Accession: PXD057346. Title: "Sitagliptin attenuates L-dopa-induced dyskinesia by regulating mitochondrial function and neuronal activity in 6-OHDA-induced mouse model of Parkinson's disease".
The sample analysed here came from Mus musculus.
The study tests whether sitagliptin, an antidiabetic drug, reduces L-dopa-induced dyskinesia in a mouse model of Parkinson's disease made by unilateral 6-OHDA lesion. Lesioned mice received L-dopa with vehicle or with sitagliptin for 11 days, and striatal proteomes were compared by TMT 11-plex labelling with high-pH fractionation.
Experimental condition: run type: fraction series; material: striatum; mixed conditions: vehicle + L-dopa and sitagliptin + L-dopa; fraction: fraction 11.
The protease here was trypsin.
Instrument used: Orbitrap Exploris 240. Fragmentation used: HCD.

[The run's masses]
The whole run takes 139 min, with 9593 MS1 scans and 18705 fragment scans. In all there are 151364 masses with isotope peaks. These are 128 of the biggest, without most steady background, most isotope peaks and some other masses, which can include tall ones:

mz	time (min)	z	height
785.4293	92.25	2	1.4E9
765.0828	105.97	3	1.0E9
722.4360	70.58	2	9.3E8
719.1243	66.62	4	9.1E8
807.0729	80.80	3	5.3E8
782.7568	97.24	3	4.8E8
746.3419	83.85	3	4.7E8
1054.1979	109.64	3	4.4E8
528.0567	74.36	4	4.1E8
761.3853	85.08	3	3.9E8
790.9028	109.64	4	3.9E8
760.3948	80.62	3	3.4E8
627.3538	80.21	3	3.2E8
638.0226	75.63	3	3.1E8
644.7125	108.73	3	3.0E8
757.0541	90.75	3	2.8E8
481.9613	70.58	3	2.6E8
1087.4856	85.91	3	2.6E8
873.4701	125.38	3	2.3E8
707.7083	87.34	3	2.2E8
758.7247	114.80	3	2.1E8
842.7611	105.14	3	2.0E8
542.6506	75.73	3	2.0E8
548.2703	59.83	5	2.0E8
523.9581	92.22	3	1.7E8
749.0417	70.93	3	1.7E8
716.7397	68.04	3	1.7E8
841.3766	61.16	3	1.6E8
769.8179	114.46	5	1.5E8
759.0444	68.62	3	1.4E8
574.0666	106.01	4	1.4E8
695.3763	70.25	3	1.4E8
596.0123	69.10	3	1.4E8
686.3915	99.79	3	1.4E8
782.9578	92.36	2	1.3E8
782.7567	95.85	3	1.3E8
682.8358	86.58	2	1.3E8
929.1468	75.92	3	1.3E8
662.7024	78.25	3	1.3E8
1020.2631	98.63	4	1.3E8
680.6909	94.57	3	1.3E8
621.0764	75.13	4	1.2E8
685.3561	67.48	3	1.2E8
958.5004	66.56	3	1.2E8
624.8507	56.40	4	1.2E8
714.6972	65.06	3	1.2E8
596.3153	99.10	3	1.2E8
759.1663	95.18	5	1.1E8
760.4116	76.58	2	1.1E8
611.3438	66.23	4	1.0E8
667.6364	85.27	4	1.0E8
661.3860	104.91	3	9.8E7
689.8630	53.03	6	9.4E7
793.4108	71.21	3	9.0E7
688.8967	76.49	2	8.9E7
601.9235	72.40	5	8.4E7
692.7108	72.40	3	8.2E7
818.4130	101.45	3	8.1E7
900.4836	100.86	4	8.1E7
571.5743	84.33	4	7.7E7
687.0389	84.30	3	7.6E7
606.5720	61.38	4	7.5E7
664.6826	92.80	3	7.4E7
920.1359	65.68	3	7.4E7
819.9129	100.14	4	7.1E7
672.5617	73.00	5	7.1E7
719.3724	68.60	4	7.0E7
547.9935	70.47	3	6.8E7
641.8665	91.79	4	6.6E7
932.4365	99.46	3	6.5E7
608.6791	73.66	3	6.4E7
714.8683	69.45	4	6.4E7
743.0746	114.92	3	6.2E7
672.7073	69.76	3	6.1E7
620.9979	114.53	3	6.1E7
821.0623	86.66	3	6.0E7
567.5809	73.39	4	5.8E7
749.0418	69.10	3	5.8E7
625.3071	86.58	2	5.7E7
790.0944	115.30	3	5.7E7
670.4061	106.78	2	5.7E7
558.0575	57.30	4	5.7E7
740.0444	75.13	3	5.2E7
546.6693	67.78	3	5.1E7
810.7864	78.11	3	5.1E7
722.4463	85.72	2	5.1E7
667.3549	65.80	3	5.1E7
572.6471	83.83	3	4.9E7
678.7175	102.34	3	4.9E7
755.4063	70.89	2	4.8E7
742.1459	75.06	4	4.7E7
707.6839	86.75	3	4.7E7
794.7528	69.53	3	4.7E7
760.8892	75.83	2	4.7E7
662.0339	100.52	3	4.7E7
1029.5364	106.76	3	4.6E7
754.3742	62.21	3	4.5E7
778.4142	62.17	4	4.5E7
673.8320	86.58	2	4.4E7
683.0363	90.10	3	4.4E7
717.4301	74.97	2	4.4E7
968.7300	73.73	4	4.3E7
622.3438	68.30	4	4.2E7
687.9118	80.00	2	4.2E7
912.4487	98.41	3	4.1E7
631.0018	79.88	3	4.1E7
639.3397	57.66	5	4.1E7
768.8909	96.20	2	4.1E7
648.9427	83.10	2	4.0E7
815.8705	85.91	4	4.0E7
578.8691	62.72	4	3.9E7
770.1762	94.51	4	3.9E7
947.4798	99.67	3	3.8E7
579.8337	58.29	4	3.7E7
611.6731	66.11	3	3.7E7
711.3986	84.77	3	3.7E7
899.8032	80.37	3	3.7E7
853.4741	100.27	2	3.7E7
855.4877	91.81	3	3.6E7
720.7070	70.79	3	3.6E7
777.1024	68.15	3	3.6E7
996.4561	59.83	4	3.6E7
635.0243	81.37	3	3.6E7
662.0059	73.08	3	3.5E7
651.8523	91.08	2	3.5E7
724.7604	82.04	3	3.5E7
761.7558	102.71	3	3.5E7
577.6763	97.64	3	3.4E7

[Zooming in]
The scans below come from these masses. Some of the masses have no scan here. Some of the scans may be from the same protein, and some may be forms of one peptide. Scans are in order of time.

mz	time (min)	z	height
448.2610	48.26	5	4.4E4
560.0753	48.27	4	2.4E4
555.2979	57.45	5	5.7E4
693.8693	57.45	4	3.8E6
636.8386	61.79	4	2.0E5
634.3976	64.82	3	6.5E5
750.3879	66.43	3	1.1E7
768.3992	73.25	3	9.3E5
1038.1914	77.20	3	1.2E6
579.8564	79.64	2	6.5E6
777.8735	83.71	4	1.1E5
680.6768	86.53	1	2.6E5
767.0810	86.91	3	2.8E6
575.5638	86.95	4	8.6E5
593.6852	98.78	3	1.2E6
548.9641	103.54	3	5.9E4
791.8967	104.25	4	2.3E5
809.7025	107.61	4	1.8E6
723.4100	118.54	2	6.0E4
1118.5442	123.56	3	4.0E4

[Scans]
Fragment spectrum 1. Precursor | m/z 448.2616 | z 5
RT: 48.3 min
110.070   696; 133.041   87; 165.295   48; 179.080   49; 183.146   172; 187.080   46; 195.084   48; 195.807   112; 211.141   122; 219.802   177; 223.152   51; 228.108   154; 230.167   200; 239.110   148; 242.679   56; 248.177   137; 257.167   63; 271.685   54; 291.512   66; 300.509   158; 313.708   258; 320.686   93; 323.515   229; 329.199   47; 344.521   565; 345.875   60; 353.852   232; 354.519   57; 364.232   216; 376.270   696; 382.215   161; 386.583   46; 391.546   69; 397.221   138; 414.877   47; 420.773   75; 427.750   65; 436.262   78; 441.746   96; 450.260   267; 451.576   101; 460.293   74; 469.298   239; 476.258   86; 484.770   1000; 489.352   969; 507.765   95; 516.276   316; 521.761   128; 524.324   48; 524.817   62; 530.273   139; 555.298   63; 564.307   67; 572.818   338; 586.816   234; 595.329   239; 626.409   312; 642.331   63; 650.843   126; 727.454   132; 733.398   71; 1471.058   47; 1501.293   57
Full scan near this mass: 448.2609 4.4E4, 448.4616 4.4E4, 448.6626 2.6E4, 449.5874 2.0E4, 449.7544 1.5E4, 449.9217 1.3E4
Best candidate: [TMT6plex]-RRDIEC[Carbamidomethyl]LQPLTHLK[TMT6plex]
Probability correct: 90%
Other possibilities: n/a
Protein: Protein tyrosine phosphatase domain-containing protein 1 (Ptpdc1, Q6NZK8)
Fragment assignments: 489.352 is y2+ | 110.070 is immonium H | 376.270 is y1+ | 626.409 is y3+ | 450.260 is b5++ | 313.708 is y3++ | 469.298 is y6++ | 586.816 is b7++ | 353.852 is b6+++ | 364.232 is y4++ | 230.167 is whole tag | 219.802 is b3+++ | 183.146 is int. PL-CO | 300.509 is b5+++ | 239.110 is int. TH | 530.273 is b6++ | 727.454 is y4+ | 521.761 is b6-NH3++ | 650.843 is b8++ | 211.141 is int. PL | 441.746 is b5-NH3++ | 320.686 is b3-NH3++ | 133.041 is immonium C(cam) | 420.773 is y5++ | 460.293 is y6-H2O++ | 391.546 is b7+++ | 642.331 is b8-NH3++ | 524.817 is y7-NH3++ | 271.685 is b2++ | 524.324 is y7-H2O++ | 329.199 is b3++

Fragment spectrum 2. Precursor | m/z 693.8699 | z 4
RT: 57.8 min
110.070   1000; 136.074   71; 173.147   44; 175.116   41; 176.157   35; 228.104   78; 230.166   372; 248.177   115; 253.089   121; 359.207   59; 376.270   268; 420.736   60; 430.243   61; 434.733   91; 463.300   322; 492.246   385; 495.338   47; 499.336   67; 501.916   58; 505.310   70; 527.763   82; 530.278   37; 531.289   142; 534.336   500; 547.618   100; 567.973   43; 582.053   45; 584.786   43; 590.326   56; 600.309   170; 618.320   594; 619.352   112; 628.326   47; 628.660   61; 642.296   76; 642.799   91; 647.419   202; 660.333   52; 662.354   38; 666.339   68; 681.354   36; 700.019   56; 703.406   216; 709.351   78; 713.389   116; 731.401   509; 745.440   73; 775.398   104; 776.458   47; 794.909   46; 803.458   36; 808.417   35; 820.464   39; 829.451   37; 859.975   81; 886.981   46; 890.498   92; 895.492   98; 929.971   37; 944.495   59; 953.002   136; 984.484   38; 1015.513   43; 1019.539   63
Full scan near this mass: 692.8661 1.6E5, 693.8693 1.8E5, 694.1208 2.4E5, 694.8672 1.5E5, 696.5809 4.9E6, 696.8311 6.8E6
Best candidate: [TMT6plex]-EATSLHDANDK[TMT6plex]LENELASK[TMT6plex]
Probability correct: 99%
Other possibilities: n/a
Protein: Liprin-alpha-3 (Ppfia3, P60469)
Fragment assignments: 110.070 is immonium H | 618.320 is b4+ | 731.401 is b5+ | 534.336 is y3+ | 492.246 is b7++ | 230.166 is whole tag | 463.300 is y2+ | 376.270 is y1+ | 703.406 is a5+ | 647.419 is y4+ | 600.309 is b4-H2O+ | 531.289 is b3+ | 953.002 is y13++ | 253.089 is int. HD | 713.389 is b5-H2O+ | 547.618 is b11+++ | 895.492 is y12++ | 890.498 is y6+ | 434.733 is b6++ | 642.799 is b10++ isotope | 527.763 is b8++ | 859.975 is y11++ | 709.351 is b15+++ | 642.296 is b10++ | 745.440 is y9++ | 666.339 is b14+++ | 1019.539 is y7+ | 430.243 is b2+ | 628.660 is b13+++ isotope | 359.207 is b1+ | 944.495 is y13-NH3++ | 590.326 is a4+ | 628.326 is b13+++ | 776.458 is y5+ | 886.981 is y12-NH3++ | 584.786 is b9++ | 681.354 is y14+++

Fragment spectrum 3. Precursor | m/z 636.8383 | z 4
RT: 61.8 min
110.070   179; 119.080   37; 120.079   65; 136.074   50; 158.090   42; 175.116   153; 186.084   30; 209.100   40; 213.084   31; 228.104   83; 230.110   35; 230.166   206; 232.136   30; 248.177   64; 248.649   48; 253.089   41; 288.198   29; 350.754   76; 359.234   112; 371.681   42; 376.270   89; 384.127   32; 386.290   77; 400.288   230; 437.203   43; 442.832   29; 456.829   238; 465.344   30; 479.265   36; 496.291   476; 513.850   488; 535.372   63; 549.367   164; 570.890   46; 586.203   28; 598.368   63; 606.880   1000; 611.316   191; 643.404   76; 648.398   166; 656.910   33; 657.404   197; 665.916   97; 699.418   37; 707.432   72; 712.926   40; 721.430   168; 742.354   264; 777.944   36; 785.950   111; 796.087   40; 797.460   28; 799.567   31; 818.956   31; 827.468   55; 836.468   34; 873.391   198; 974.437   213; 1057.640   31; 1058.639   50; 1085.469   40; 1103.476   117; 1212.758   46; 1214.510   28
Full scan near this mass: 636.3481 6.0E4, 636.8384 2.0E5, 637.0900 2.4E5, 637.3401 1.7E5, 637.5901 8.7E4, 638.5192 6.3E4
Best candidate: [TMT6plex]-IK[TMT6plex]VLNADTQETMMDHALR
Probability correct: 99%
Other possibilities: n/a
Protein: Amyloid-beta A4 precursor protein-binding family A member 2 (Apba2, P98084)
Fragment assignments: 606.880 is b7++ | 513.850 is b5++ | 496.291 is y4+ | 742.354 is y6+ | 456.829 is b4++ | 400.288 is b3++ | 974.437 is y8+ | 230.166 is whole tag | 873.391 is y7+ | 657.404 is b8++ | 611.316 is y5+ | 110.070 is immonium H | 721.430 is b9++ | 648.398 is b8-H2O++ | 549.367 is b6++ | 175.116 is y1+ | 1103.476 is y9+ | 359.234 is y3+ | 785.950 is b10++ | 350.754 is b2++ | 598.368 is b7-NH3++ | 827.468 is b11-H2O++ | 248.649 is y4++ | 1212.758 is b7+ | 437.203 is y7++ | 158.090 is y1-NH3+ | 371.681 is y6++ | 253.089 is int. DH | 1085.469 is y9-H2O+ | 209.100 is int. HA | 479.265 is y4-NH3+ | 230.110 is int. TQ | 836.468 is b11++ | 384.127 is int. MDH | 799.567 is b3+ | 186.084 is int. NA | 288.198 is y2+ | 1214.510 is y10-NH3+

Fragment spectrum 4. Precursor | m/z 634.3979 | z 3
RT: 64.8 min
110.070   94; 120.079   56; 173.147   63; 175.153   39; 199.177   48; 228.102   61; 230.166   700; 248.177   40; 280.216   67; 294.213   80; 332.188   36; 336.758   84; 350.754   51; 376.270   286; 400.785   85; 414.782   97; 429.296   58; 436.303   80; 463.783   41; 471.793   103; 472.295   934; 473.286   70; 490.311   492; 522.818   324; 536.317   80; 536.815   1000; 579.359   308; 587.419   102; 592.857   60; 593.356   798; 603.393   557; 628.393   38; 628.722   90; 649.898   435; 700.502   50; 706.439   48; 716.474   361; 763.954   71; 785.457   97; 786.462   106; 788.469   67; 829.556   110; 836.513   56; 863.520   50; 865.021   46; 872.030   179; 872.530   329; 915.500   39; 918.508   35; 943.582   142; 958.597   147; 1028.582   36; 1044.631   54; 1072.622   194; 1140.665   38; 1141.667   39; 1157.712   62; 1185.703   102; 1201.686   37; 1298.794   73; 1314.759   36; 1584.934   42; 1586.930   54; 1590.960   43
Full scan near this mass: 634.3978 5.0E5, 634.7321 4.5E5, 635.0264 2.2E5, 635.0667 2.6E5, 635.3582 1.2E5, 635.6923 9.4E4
Best candidate: [TMT6plex]-K[TMT6plex]LQDELLLNK[TMT6plex]
Probability correct: 99%
Other possibilities: n/a
Protein: Liprin-alpha-3 (Ppfia3, P60469)
Fragment assignments: 536.815 is b5++ | 472.295 is b4++ | 593.356 is b6++ | 230.166 is whole tag | 603.393 is y3+ | 490.311 is y2+ | 649.898 is b7++ | 716.474 is y4+ | 376.270 is y1+ | 1072.622 is b5+ | 958.597 is y6+ | 943.582 is b4+ | 829.556 is y5+ | 1185.703 is b6+ | 587.419 is b1+ | 414.782 is b3++ | 628.722 is prec-NH3+++ | 294.213 is b1++ | 1298.794 is b7+ | 473.286 is y2-NH3+ | 1157.712 is a6+ | 1044.631 is a5+ | 350.754 is b2++ | 700.502 is b2+ | 706.439 is b8++ | 463.783 is b4-NH3++ | 628.393 is prec-H2O+++ | 1201.686 is y8+ | 1314.759 is y9+

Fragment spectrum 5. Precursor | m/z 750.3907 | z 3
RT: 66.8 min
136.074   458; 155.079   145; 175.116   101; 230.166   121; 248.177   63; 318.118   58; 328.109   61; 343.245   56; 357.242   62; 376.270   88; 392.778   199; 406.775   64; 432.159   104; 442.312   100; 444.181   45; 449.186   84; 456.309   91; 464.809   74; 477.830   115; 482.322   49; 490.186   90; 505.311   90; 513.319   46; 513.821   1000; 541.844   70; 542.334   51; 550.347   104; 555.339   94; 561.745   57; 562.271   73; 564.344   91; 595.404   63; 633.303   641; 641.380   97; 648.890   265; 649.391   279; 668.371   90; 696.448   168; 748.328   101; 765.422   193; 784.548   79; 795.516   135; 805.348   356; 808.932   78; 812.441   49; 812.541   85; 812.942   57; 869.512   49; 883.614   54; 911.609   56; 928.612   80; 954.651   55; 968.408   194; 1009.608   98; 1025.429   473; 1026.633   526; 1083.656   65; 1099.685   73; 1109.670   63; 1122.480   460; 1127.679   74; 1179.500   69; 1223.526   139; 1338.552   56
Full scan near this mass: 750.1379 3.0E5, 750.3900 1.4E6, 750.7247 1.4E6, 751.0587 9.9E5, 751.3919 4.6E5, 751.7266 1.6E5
Best candidate: [TMT6plex]-LRLTVVDTPGYGDAINC[Carbamidomethyl]R
Probability correct: 99%
Other possibilities: n/a
Protein: Septin-2 (Septin2, P42208)
Fragment assignments: 513.821 is b7++ | 633.303 is y5+ | 1026.633 is b7+ | 1025.429 is y9+ | 1122.480 is y10+ | 136.074 is immonium Y | 805.348 is y7+ | 968.408 is y8+ | 696.448 is b4-NH3+ | 155.079 is int. PG | 1223.526 is y11+ | 795.516 is b5-NH3+ | 230.166 is whole tag | 432.159 is y3-NH3+ | 748.328 is y6+ | 175.116 is y1+ | 1009.608 is b7-NH3+ | 641.380 is b10++ | 555.339 is b8-H2O++ | 456.309 is b6++ | 564.344 is b8++ | 490.186 is int. PGYGD | 505.311 is b7-NH3++ | 812.541 is b5+ | 449.186 is y3+ | 784.548 is a5+ | 808.932 is b13++ | 1127.679 is b8+ | 562.271 is y4+ | 1099.685 is a8+ | 406.775 is b5++ | 595.404 is b3-NH3+ | 1109.670 is b8-H2O+ | 357.242 is b4++ | 318.118 is y2-NH3+ | 561.745 is y10++ | 911.609 is b6+ | 343.245 is b1+ | 1338.552 is y12+ | 883.614 is a6+ | 482.322 is b2-NH3+

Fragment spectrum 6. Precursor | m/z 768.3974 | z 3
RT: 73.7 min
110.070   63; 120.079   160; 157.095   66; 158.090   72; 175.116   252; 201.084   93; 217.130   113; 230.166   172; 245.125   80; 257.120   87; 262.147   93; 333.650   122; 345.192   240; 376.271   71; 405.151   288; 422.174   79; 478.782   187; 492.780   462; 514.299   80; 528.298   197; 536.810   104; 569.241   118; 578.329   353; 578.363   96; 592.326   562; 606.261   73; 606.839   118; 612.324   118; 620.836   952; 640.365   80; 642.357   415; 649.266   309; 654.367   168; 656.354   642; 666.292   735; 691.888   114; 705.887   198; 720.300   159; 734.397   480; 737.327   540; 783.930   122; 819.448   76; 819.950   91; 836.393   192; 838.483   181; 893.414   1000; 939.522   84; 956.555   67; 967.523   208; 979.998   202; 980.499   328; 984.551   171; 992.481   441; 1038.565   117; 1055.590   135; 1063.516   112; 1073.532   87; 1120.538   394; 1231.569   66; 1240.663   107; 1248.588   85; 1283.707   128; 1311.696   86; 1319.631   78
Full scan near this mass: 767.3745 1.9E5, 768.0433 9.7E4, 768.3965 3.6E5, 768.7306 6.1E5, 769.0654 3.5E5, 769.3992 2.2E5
Best candidate: [TMT6plex]-DLRGLAEAQGAVGVAPFC[Carbamidomethyl]SR
Probability correct: 99%
Other possibilities: n/a
Protein: Neurexin-2 (Nrxn2, E9Q7X7)
Fragment assignments: 893.414 is y8+ | 620.836 is b10++ | 666.292 is y5+ | 656.354 is b11++ | 592.326 is b9++ | 737.327 is y6+ | 734.397 is b13++ | 492.780 is b7++ | 992.481 is y9+ | 1120.538 is y11+ | 980.499 is y19++ isotope | 649.266 is y5-NH3+ | 405.151 is y3-NH3+ | 175.116 is y1+ | 345.192 is b1+ | 967.523 is b7-NH3+ | 979.998 is y19++ | 705.887 is b12++ | 528.298 is b8++ | 836.393 is y7+ | 838.483 is b6-NH3+ | 230.166 is whole tag | 984.551 is b7+ | 654.367 is b4-NH3+ | 120.079 is immonium F | 720.300 is y6-NH3+ | 1055.590 is b8+ | 1283.707 is a11+ | 333.650 is y5++ | 783.930 is b14++ | 569.241 is y4+ | 612.324 is b10-NH3++ | 1038.565 is b8-NH3+ | 217.130 is int. PF-CO | 1063.516 is y10+ | 1240.663 is b10+ | 262.147 is y2+ | 201.084 is int. AE | 819.950 is b15++ isotope | 257.120 is int. AQG | 1311.696 is b11+ | 1248.588 is y12+ | 245.125 is int. PF | 422.174 is y3+ | 1319.631 is y13+ | 819.448 is b15++ | 158.090 is y1-NH3+ | 956.555 is a7+ | 157.095 is int. VG | 1231.569 is y12-NH3+

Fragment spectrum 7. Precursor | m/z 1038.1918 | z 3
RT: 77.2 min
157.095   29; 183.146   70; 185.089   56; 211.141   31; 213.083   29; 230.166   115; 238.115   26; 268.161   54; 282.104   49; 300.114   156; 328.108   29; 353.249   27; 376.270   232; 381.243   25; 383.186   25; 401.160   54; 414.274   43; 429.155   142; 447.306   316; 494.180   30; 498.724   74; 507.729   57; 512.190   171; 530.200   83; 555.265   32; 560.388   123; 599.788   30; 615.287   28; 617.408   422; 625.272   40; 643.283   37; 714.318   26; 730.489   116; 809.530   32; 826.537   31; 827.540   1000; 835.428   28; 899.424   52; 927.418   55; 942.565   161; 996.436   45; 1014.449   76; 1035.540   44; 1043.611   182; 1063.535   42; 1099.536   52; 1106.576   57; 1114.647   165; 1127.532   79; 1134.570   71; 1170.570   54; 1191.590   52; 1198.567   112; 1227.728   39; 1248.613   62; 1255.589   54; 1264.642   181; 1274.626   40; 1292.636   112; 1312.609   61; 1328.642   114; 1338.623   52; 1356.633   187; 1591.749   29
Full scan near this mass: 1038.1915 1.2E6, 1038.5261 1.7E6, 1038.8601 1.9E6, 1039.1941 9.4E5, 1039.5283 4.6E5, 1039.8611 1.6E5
Best candidate: M[Oxidation]GPPGRESVSLAGTPSDETLATDPLGLAK[TMT6plex]
Probability correct: 90%
Other possibilities: MGPP[Oxidation]GRESVSLAGTPSDETLATDPLGLAK[TMT6plex] (confidence 5%)
Protein: Liprin-alpha-3 (Ppfia3, P60469)
Fragment assignments (best match): 827.540 is y6+ | 617.408 is y4+ | 447.306 is y2+ | 376.270 is y1+ | 1356.633 is b14+ | 1043.611 is y8+ | 1114.647 is y9+ | 942.565 is y7+ | 300.114 is int. PSD | 429.155 is int. PSDE | 560.388 is y3+ | 730.489 is y5+ | 230.166 is whole tag | 1328.642 is a14+ | 1198.567 is b12+ | 1292.636 is b14-CH4SO+ | 530.200 is int. PSDET | 1127.532 is b11+ | 1014.449 is b10+ | 498.724 is b10-H2O++ | 1134.570 is b12-CH4SO+ | 183.146 is int. PL-CO | 507.729 is b10++ | 185.089 is int. PS | 927.418 is b9+ | 401.160 is int. TPSD | 268.161 is int. PLG | 1255.589 is b13+ | 1170.570 is a12+ | 1338.623 is b14-H2O+ | 1191.590 is b13-CH4SO+ | 899.424 is a9+ | 1099.536 is a11+ | 282.104 is int. PSD-H2O | 996.436 is b10-H2O+ | 414.274 is y6++ | 1063.535 is b11-CH4SO+ | 1227.728 is y10+ | 643.283 is int. PSDETL | 555.265 is b11-H2O++ | 211.141 is int. PL | 599.788 is b12++ | 213.083 is int. DP | 1591.749 is b17-CH4SO+ | 157.095 is int. PS-CO | 238.115 is b3-CH4SO+ | 381.243 is int. PLGL | 383.186 is int. DPLG

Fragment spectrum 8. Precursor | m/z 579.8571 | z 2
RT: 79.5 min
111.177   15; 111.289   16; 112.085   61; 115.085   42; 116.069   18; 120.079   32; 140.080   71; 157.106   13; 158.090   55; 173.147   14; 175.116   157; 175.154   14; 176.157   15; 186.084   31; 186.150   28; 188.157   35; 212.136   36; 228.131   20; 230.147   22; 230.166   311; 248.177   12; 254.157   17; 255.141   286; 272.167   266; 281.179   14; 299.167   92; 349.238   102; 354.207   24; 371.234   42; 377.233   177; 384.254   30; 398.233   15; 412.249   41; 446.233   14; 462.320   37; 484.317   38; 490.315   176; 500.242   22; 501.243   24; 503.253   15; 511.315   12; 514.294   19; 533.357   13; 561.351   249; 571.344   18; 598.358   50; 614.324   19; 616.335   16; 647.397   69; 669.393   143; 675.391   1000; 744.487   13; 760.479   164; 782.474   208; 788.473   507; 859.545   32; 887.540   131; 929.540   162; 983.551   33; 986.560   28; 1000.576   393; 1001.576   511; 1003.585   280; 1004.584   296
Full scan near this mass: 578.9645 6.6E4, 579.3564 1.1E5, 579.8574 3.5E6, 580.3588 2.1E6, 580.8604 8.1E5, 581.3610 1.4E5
Best candidate: [TMT6plex]-FLANLVPR
Probability correct: 99%
Other possibilities: n/a
Protein: GTP-binding protein REM 2 (Rem2, Q8VEL9)
Fragment assignments: 675.391 is b4+ | 788.473 is b5+ | 230.166 is whole tag | 255.141 is y2-NH3+ | 272.167 is y2+ | 561.351 is b3+ | 782.474 is y7+ | 377.233 is b1+ | 490.315 is b2+ | 760.479 is a5+ | 175.116 is y1+ | 669.393 is y6+ | 887.540 is b6+ | 349.238 is a1+ | 299.167 is int. LAN | 647.397 is a4+ | 112.085 is immonium R-NH3 | 158.090 is y1-NH3+ | 598.358 is y5+ | 371.234 is y3+ | 412.249 is int. LANL | 484.317 is y4+ | 462.320 is a2+ | 859.545 is a6+ | 120.079 is immonium F | 186.084 is int. AN | 354.207 is y3-NH3+ | 228.131 is int. NL | 571.344 is prec-NH3++ | 254.157 is y2-H2O+ | 398.233 is int. ANLV | 157.106 is y1-H2O+ | 533.357 is a3+

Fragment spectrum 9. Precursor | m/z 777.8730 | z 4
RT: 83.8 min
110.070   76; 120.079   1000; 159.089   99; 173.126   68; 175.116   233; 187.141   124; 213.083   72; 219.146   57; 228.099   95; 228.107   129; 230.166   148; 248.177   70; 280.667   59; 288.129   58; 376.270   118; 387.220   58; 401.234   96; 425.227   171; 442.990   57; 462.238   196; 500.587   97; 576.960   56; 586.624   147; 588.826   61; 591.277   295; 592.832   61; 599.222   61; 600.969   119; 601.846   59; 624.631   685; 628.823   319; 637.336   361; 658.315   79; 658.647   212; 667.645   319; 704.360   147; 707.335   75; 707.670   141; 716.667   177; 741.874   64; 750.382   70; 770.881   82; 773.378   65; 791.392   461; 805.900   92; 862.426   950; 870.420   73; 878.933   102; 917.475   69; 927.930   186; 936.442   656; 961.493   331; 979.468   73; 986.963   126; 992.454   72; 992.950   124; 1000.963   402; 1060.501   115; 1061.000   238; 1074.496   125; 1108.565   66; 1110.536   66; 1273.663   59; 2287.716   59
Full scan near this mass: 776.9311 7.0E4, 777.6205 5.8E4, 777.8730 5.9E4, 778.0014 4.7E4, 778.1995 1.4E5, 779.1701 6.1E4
Best candidate: [TMT6plex]-SSRPTFPRDPEGAEDEFVASIETWR
Probability correct: 99%
Other possibilities: n/a
Protein: (Lyso)-N-acylphosphatidylethanolamine lipase (Abhd4, Q8VD66)
Fragment assignments: 120.079 is immonium F | 862.426 is y7+ | 624.631 is b15+++ | 936.442 is b15++ | 791.392 is y6+ | 1000.963 is b16++ | 637.336 is b9++ | 961.493 is y8+ | 628.823 is b9-NH3++ | 667.645 is b16+++ | 591.277 is y4+ | 175.116 is y1+ | 462.238 is y3+ | 927.930 is b15-NH3++ | 716.667 is b17+++ | 425.227 is b9+++ | 230.166 is whole tag | 704.360 is y5+ | 1074.496 is b17++ | 992.950 is b16-NH3++ isotope | 878.933 is b14++ | 159.089 is immonium W | 500.587 is b11+++ | 805.900 is b13-NH3++ | 870.420 is b14-NH3++ | 992.454 is b16-NH3++ | 213.083 is int. DP | 750.382 is b11++ | 1108.565 is y9+ | 741.874 is b11-NH3++ | 599.222 is int. PEGAED | 1273.663 is b9+ | 280.667 is b3++ | 288.129 is int. TW

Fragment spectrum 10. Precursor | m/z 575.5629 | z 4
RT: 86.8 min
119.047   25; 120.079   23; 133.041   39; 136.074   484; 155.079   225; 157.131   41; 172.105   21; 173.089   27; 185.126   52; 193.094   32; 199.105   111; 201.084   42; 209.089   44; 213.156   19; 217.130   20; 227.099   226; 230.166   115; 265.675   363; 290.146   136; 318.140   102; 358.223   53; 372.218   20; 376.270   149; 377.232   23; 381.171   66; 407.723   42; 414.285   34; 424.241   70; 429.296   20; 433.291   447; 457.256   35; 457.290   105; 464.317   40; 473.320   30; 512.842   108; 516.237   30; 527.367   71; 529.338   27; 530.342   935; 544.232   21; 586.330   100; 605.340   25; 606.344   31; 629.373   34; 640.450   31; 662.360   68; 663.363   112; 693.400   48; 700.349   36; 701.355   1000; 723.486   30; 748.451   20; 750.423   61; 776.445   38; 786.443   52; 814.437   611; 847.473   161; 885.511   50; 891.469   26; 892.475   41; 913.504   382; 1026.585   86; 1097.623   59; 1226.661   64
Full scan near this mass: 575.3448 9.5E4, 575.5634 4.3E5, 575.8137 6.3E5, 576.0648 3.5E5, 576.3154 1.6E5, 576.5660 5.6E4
Best candidate: [TMT6plex]-GAVEDLVLAEPEPGYPGK[TMT6plex]
Probability correct: 99%
Other possibilities: n/a
Protein: 5-taurinomethyluridine-[tRNA] synthase subunit MTO1, mitochondrial (Mto1, Q923Z3)
Fragment assignments: 701.355 is b5+ | 530.342 is y3+ | 814.437 is b6+ | 136.074 is immonium Y | 433.291 is y2+ | 913.504 is b7+ | 265.675 is y3++ | 227.099 is int. EP | 155.079 is int. PG | 847.473 is y6+ | 376.270 is y1+ | 230.166 is whole tag | 199.105 is int. EP-CO | 457.290 is b3+ | 318.140 is int. PGY | 586.330 is b4+ | 1026.585 is b8+ | 424.241 is y6++ | 381.171 is int. PEPG | 1226.661 is b10+ | 750.423 is y5+ | 1097.623 is b9+ | 358.223 is b2+ | 185.126 is int. LA | 786.443 is a6+ | 885.511 is a7+ | 693.400 is y4+ | 209.089 is int. EP-H2O | 201.084 is int. AE | 157.131 is int. LA-CO | 173.089 is int. AE-CO | 544.232 is int. PEPGY | 429.296 is a3+ | 213.156 is int. LV

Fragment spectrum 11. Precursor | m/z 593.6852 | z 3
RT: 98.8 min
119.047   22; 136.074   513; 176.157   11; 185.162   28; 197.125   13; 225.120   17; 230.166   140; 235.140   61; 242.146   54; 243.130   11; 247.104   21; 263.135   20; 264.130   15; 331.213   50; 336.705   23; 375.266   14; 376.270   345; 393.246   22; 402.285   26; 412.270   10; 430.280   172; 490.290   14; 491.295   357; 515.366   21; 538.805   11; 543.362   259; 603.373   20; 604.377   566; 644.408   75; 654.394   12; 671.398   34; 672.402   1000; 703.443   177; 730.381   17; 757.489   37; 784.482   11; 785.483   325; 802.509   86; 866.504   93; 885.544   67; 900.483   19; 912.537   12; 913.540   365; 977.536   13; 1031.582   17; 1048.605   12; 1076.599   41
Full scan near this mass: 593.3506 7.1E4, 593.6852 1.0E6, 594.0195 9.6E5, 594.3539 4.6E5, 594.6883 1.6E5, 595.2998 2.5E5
Best candidate: [TMT6plex]-TVLELQYVLDK[TMT6plex]
Probability correct: 99%
Other possibilities: n/a
Protein: Caprin-1 (Caprin1, Q60865)
Fragment assignments: 672.402 is b4+ | 604.377 is y3+ | 136.074 is immonium Y | 913.540 is b6+ | 491.295 is y2+ | 376.270 is y1+ | 785.483 is b5+ | 543.362 is b3+ | 703.443 is y4+ | 430.280 is b2+ | 230.166 is whole tag | 866.504 is y5+ | 644.408 is a4+ | 885.544 is a6+ | 235.140 is int. YV-CO | 242.146 is int. LQ | 331.213 is b1+ | 1076.599 is b7+ | 757.489 is a5+ | 402.285 is a2+ | 515.366 is a3+ | 263.135 is int. YV | 225.120 is int. LE-H2O | 977.536 is y6-NH3+ | 1048.605 is a7+ | 654.394 is b4-H2O+ | 243.130 is int. LE | 412.270 is b2-H2O+

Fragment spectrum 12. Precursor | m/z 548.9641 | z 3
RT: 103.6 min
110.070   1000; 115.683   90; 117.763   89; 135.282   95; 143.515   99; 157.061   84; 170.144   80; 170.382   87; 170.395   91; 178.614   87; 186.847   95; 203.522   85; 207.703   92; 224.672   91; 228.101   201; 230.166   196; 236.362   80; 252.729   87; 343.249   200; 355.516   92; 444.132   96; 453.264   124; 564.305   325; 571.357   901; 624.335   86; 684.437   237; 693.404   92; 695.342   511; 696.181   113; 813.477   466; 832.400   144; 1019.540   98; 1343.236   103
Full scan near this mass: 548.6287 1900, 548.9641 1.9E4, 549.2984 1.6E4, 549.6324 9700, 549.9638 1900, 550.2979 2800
Best candidate: [TMT6plex]-LIDLEHMLFER
Probability correct: 99%
Other possibilities: n/a
Protein: E3 ubiquitin-protein ligase RNF168 (Rnf168, Q80XJ2)
Fragment assignments: 110.070 is immonium H | 571.357 is b3+ | 695.342 is y5+ | 813.477 is b5+ | 564.305 is y4+ | 684.437 is b4+ | 343.249 is b1+ | 230.166 is whole tag | 832.400 is y6+

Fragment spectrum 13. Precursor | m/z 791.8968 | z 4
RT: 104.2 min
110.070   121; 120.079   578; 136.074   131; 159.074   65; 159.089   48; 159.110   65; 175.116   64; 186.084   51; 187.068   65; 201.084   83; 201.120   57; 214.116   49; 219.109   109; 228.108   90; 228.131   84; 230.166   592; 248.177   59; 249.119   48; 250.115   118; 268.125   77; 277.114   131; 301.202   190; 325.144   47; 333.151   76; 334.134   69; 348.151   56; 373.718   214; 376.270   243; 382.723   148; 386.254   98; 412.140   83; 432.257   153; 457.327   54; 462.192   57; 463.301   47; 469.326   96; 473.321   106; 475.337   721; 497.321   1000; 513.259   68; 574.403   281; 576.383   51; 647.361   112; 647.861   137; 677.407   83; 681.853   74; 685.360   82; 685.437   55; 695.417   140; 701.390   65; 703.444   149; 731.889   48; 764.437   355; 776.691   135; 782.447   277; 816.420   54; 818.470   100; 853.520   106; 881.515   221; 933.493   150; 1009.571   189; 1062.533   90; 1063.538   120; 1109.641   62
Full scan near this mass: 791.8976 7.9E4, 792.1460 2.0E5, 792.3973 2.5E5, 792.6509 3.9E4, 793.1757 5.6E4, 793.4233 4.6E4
Best candidate: [TMT6plex]-APVPTSVQVNAFEFADAEEDDEVK[TMT6plex]V
Probability correct: 99%
Other possibilities: n/a
Protein: Cdc42 effector protein 1 (Cdc42ep1, Q91W92)
Fragment assignments: 497.321 is b3+ | 475.337 is y2+ | 230.166 is whole tag | 120.079 is immonium F | 764.437 is b6-H2O+ | 574.403 is y3+ | 782.447 is b6+ | 881.515 is b7+ | 301.202 is b1+ | 1009.571 is b8+ | 933.493 is y6+ | 703.444 is y4+ | 695.417 is b5+ | 277.114 is int. FE | 1063.538 is y7+ isotope | 219.109 is int. AF | 853.520 is a7+ | 818.470 is y5+ | 469.326 is a3+ | 1062.533 is y7+ | 228.131 is int. VQ | 677.407 is b5-H2O+ | 201.084 is int. AE | 333.151 is int. NAF | 334.134 is int. FAD | 513.259 is int. PTSVQ | 701.390 is int. DEVK[TMT6plex] | 187.068 is int. AD | 159.074 is int. AD-CO | 462.192 is int. NAFE | 348.151 is int. AFE | 685.437 is y4-H2O+ | 457.327 is y2-H2O+ | 186.084 is int. NA | 214.116 is int. VN | 249.119 is int. FE-CO

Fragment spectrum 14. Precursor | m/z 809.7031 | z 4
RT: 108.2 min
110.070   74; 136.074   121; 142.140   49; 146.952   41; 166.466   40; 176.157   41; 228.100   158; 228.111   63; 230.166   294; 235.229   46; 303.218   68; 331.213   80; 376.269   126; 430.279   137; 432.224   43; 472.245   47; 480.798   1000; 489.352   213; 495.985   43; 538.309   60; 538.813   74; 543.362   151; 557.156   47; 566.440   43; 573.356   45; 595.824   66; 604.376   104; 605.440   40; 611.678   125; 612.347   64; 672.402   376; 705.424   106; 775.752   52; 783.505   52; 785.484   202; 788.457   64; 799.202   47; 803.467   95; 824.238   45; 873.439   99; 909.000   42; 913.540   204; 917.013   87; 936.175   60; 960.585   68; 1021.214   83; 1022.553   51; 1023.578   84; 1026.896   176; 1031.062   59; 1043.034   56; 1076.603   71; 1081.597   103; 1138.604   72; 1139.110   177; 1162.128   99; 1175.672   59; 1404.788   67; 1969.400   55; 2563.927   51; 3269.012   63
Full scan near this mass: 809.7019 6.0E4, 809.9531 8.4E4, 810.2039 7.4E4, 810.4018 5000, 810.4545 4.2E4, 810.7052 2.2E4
Compared with scan 11, the neutral mass is about 1456.75 Da heavier. Shared peaks include scan 11's b1+, b2+, b3+, b4+, b5+, b6+, b7+ and y1+.
Best candidate: [TMT6plex]-TVLELQYVLDK[TMT6plex]LGDDDVRTDLK[TMT6plex]
Probability correct: 99%
Other possibilities: n/a
Protein: Caprin-1 (Caprin1, Q60865)
Fragment assignments: 480.798 is y6++ | 672.402 is b4+ | 230.166 is whole tag | 489.352 is y2+ | 913.540 is b6+ | 785.484 is b5+ | 1139.110 is b16++ isotope | 543.362 is b3+ | 430.279 is b2+ | 376.269 is y1+ | 611.678 is y12+++ | 136.074 is immonium Y | 705.424 is y4+ | 604.376 is y3+ | 1162.128 is y16++ | 917.013 is y12++ | 1023.578 is b14++ | 331.213 is b1+ | 538.813 is y7++ isotope | 1138.604 is b16++ | 1076.603 is b7+ | 960.585 is y6+ | 303.218 is a1+ | 595.824 is y8++ | 538.309 is y7++ | 936.175 is y20+++ | 1031.062 is y14++ | 1175.672 is b8+ | 1022.553 is y14-NH3++ | 472.245 is int. DVRT

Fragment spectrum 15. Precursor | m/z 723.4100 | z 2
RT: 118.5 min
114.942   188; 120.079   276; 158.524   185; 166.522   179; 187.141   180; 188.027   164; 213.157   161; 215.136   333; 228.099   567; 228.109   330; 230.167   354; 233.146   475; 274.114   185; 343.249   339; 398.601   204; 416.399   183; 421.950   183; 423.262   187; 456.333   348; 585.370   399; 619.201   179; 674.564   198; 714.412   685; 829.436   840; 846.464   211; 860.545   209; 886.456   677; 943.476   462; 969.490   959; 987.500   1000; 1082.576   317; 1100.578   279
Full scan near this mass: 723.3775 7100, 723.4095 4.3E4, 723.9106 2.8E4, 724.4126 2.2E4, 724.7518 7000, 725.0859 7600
Best candidate: [TMT6plex]-LLEEDGTIITL
Probability correct: 99%
Other possibilities: n/a
Protein: Partitioning defective 6 homolog beta (Pard6b, Q9JK83)
Fragment assignments: 987.500 is b7+ | 969.490 is b7-H2O+ | 829.436 is b5+ | 714.412 is b4+ | 886.456 is b6+ | 233.146 is y2+ | 585.370 is b3+ | 230.167 is whole tag | 456.333 is b2+ | 343.249 is b1+ | 215.136 is y2-H2O+ | 1082.576 is b8-H2O+ | 1100.578 is b8+

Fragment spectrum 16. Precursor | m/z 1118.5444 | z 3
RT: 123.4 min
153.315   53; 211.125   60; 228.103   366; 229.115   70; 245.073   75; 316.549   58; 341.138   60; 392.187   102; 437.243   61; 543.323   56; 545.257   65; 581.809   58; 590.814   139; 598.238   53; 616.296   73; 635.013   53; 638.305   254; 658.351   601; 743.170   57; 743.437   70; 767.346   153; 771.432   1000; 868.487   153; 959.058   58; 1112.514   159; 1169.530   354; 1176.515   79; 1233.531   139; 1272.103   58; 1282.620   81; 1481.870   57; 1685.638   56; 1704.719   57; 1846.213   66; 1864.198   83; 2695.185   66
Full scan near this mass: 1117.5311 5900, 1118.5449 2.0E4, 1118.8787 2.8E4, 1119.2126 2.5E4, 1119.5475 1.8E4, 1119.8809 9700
Best candidate: [TMT6plex]-LAEDLPPNTLDELIDELGGPENVAEM[Oxidation]TGR
Probability correct: 60%
Other possibilities: n/a
Protein: Protein strawberry notch homolog 1 (Sbno1, Q689Z5), if the peptide is right
Fragment assignments: 771.432 is b5+ | 658.351 is b4+ | 1169.530 is y12-CH4SO+ | 638.305 is int. PPNTLD | 1112.514 is y11-CH4SO+ | 868.487 is b6+ | 1233.531 is y12+ | 1282.620 is y13-CH4SO+ | 1176.515 is y11+ | 616.296 is y6-CH4SO+ | 743.437 is a5+ | 545.257 is y5-CH4SO+ | 341.138 is int. PEN | 543.323 is b3+

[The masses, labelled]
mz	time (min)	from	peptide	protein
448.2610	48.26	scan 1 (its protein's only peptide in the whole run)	[TMT6plex]-RRDIEC[Carbamidomethyl]LQPLTHLK[TMT6plex]	Ptpdc1 (rests on one peptide)
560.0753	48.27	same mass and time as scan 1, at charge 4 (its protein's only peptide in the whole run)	[TMT6plex]-RRDIEC[Carbamidomethyl]LQPLTHLK[TMT6plex]	Ptpdc1 (rests on one peptide)
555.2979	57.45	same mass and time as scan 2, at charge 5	[TMT6plex]-EATSLHDANDK[TMT6plex]LENELASK[TMT6plex]	Ppfia3
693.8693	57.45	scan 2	[TMT6plex]-EATSLHDANDK[TMT6plex]LENELASK[TMT6plex]	Ppfia3
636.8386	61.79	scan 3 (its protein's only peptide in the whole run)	[TMT6plex]-IK[TMT6plex]VLNADTQETMMDHALR	Apba2 (rests on one peptide)
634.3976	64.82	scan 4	[TMT6plex]-K[TMT6plex]LQDELLLNK[TMT6plex]	Ppfia3
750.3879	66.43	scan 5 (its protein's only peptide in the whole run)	[TMT6plex]-LRLTVVDTPGYGDAINC[Carbamidomethyl]R	Septin2 (rests on one peptide)
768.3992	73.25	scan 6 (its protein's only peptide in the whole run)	[TMT6plex]-DLRGLAEAQGAVGVAPFC[Carbamidomethyl]SR	Nrxn2 (rests on one peptide)
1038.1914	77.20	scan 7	M[Oxidation]GPPGRESVSLAGTPSDETLATDPLGLAK[TMT6plex] (site uncertain)	Ppfia3
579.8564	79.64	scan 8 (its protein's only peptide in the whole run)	[TMT6plex]-FLANLVPR	Rem2 (rests on one peptide)
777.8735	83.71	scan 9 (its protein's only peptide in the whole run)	[TMT6plex]-SSRPTFPRDPEGAEDEFVASIETWR	Abhd4 (rests on one peptide)
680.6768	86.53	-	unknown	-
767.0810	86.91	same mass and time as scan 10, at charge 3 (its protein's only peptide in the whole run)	[TMT6plex]-GAVEDLVLAEPEPGYPGK[TMT6plex]	Mto1 (rests on one peptide)
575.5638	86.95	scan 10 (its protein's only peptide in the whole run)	[TMT6plex]-GAVEDLVLAEPEPGYPGK[TMT6plex]	Mto1 (rests on one peptide)
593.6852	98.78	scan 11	[TMT6plex]-TVLELQYVLDK[TMT6plex]	Caprin1
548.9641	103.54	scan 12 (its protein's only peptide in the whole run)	[TMT6plex]-LIDLEHMLFER	Rnf168 (rests on one peptide)
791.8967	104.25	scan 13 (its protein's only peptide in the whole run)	[TMT6plex]-APVPTSVQVNAFEFADAEEDDEVK[TMT6plex]V	Cdc42ep1 (rests on one peptide)
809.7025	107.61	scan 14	[TMT6plex]-TVLELQYVLDK[TMT6plex]LGDDDVRTDLK[TMT6plex]	Caprin1
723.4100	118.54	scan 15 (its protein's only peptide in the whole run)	[TMT6plex]-LLEEDGTIITL	Pard6b (rests on one peptide)
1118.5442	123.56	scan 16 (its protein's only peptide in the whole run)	[TMT6plex]-LAEDLPPNTLDELIDELGGPENVAEM[Oxidation]TGR (uncertain)	Sbno1, if the peptide is right (rests on one peptide)

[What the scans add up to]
- Scans 2, 4 and 7: 3 peptides of Liprin-alpha-3 (Ppfia3, P60469). These scans cover residues 318-336, 471-480 and 779-807 of its 1194 residues.
- Scans 11 and 14: 2 peptides of Caprin-1 (Caprin1, Q60865). These scans cover residues 146-167 of its 707 residues.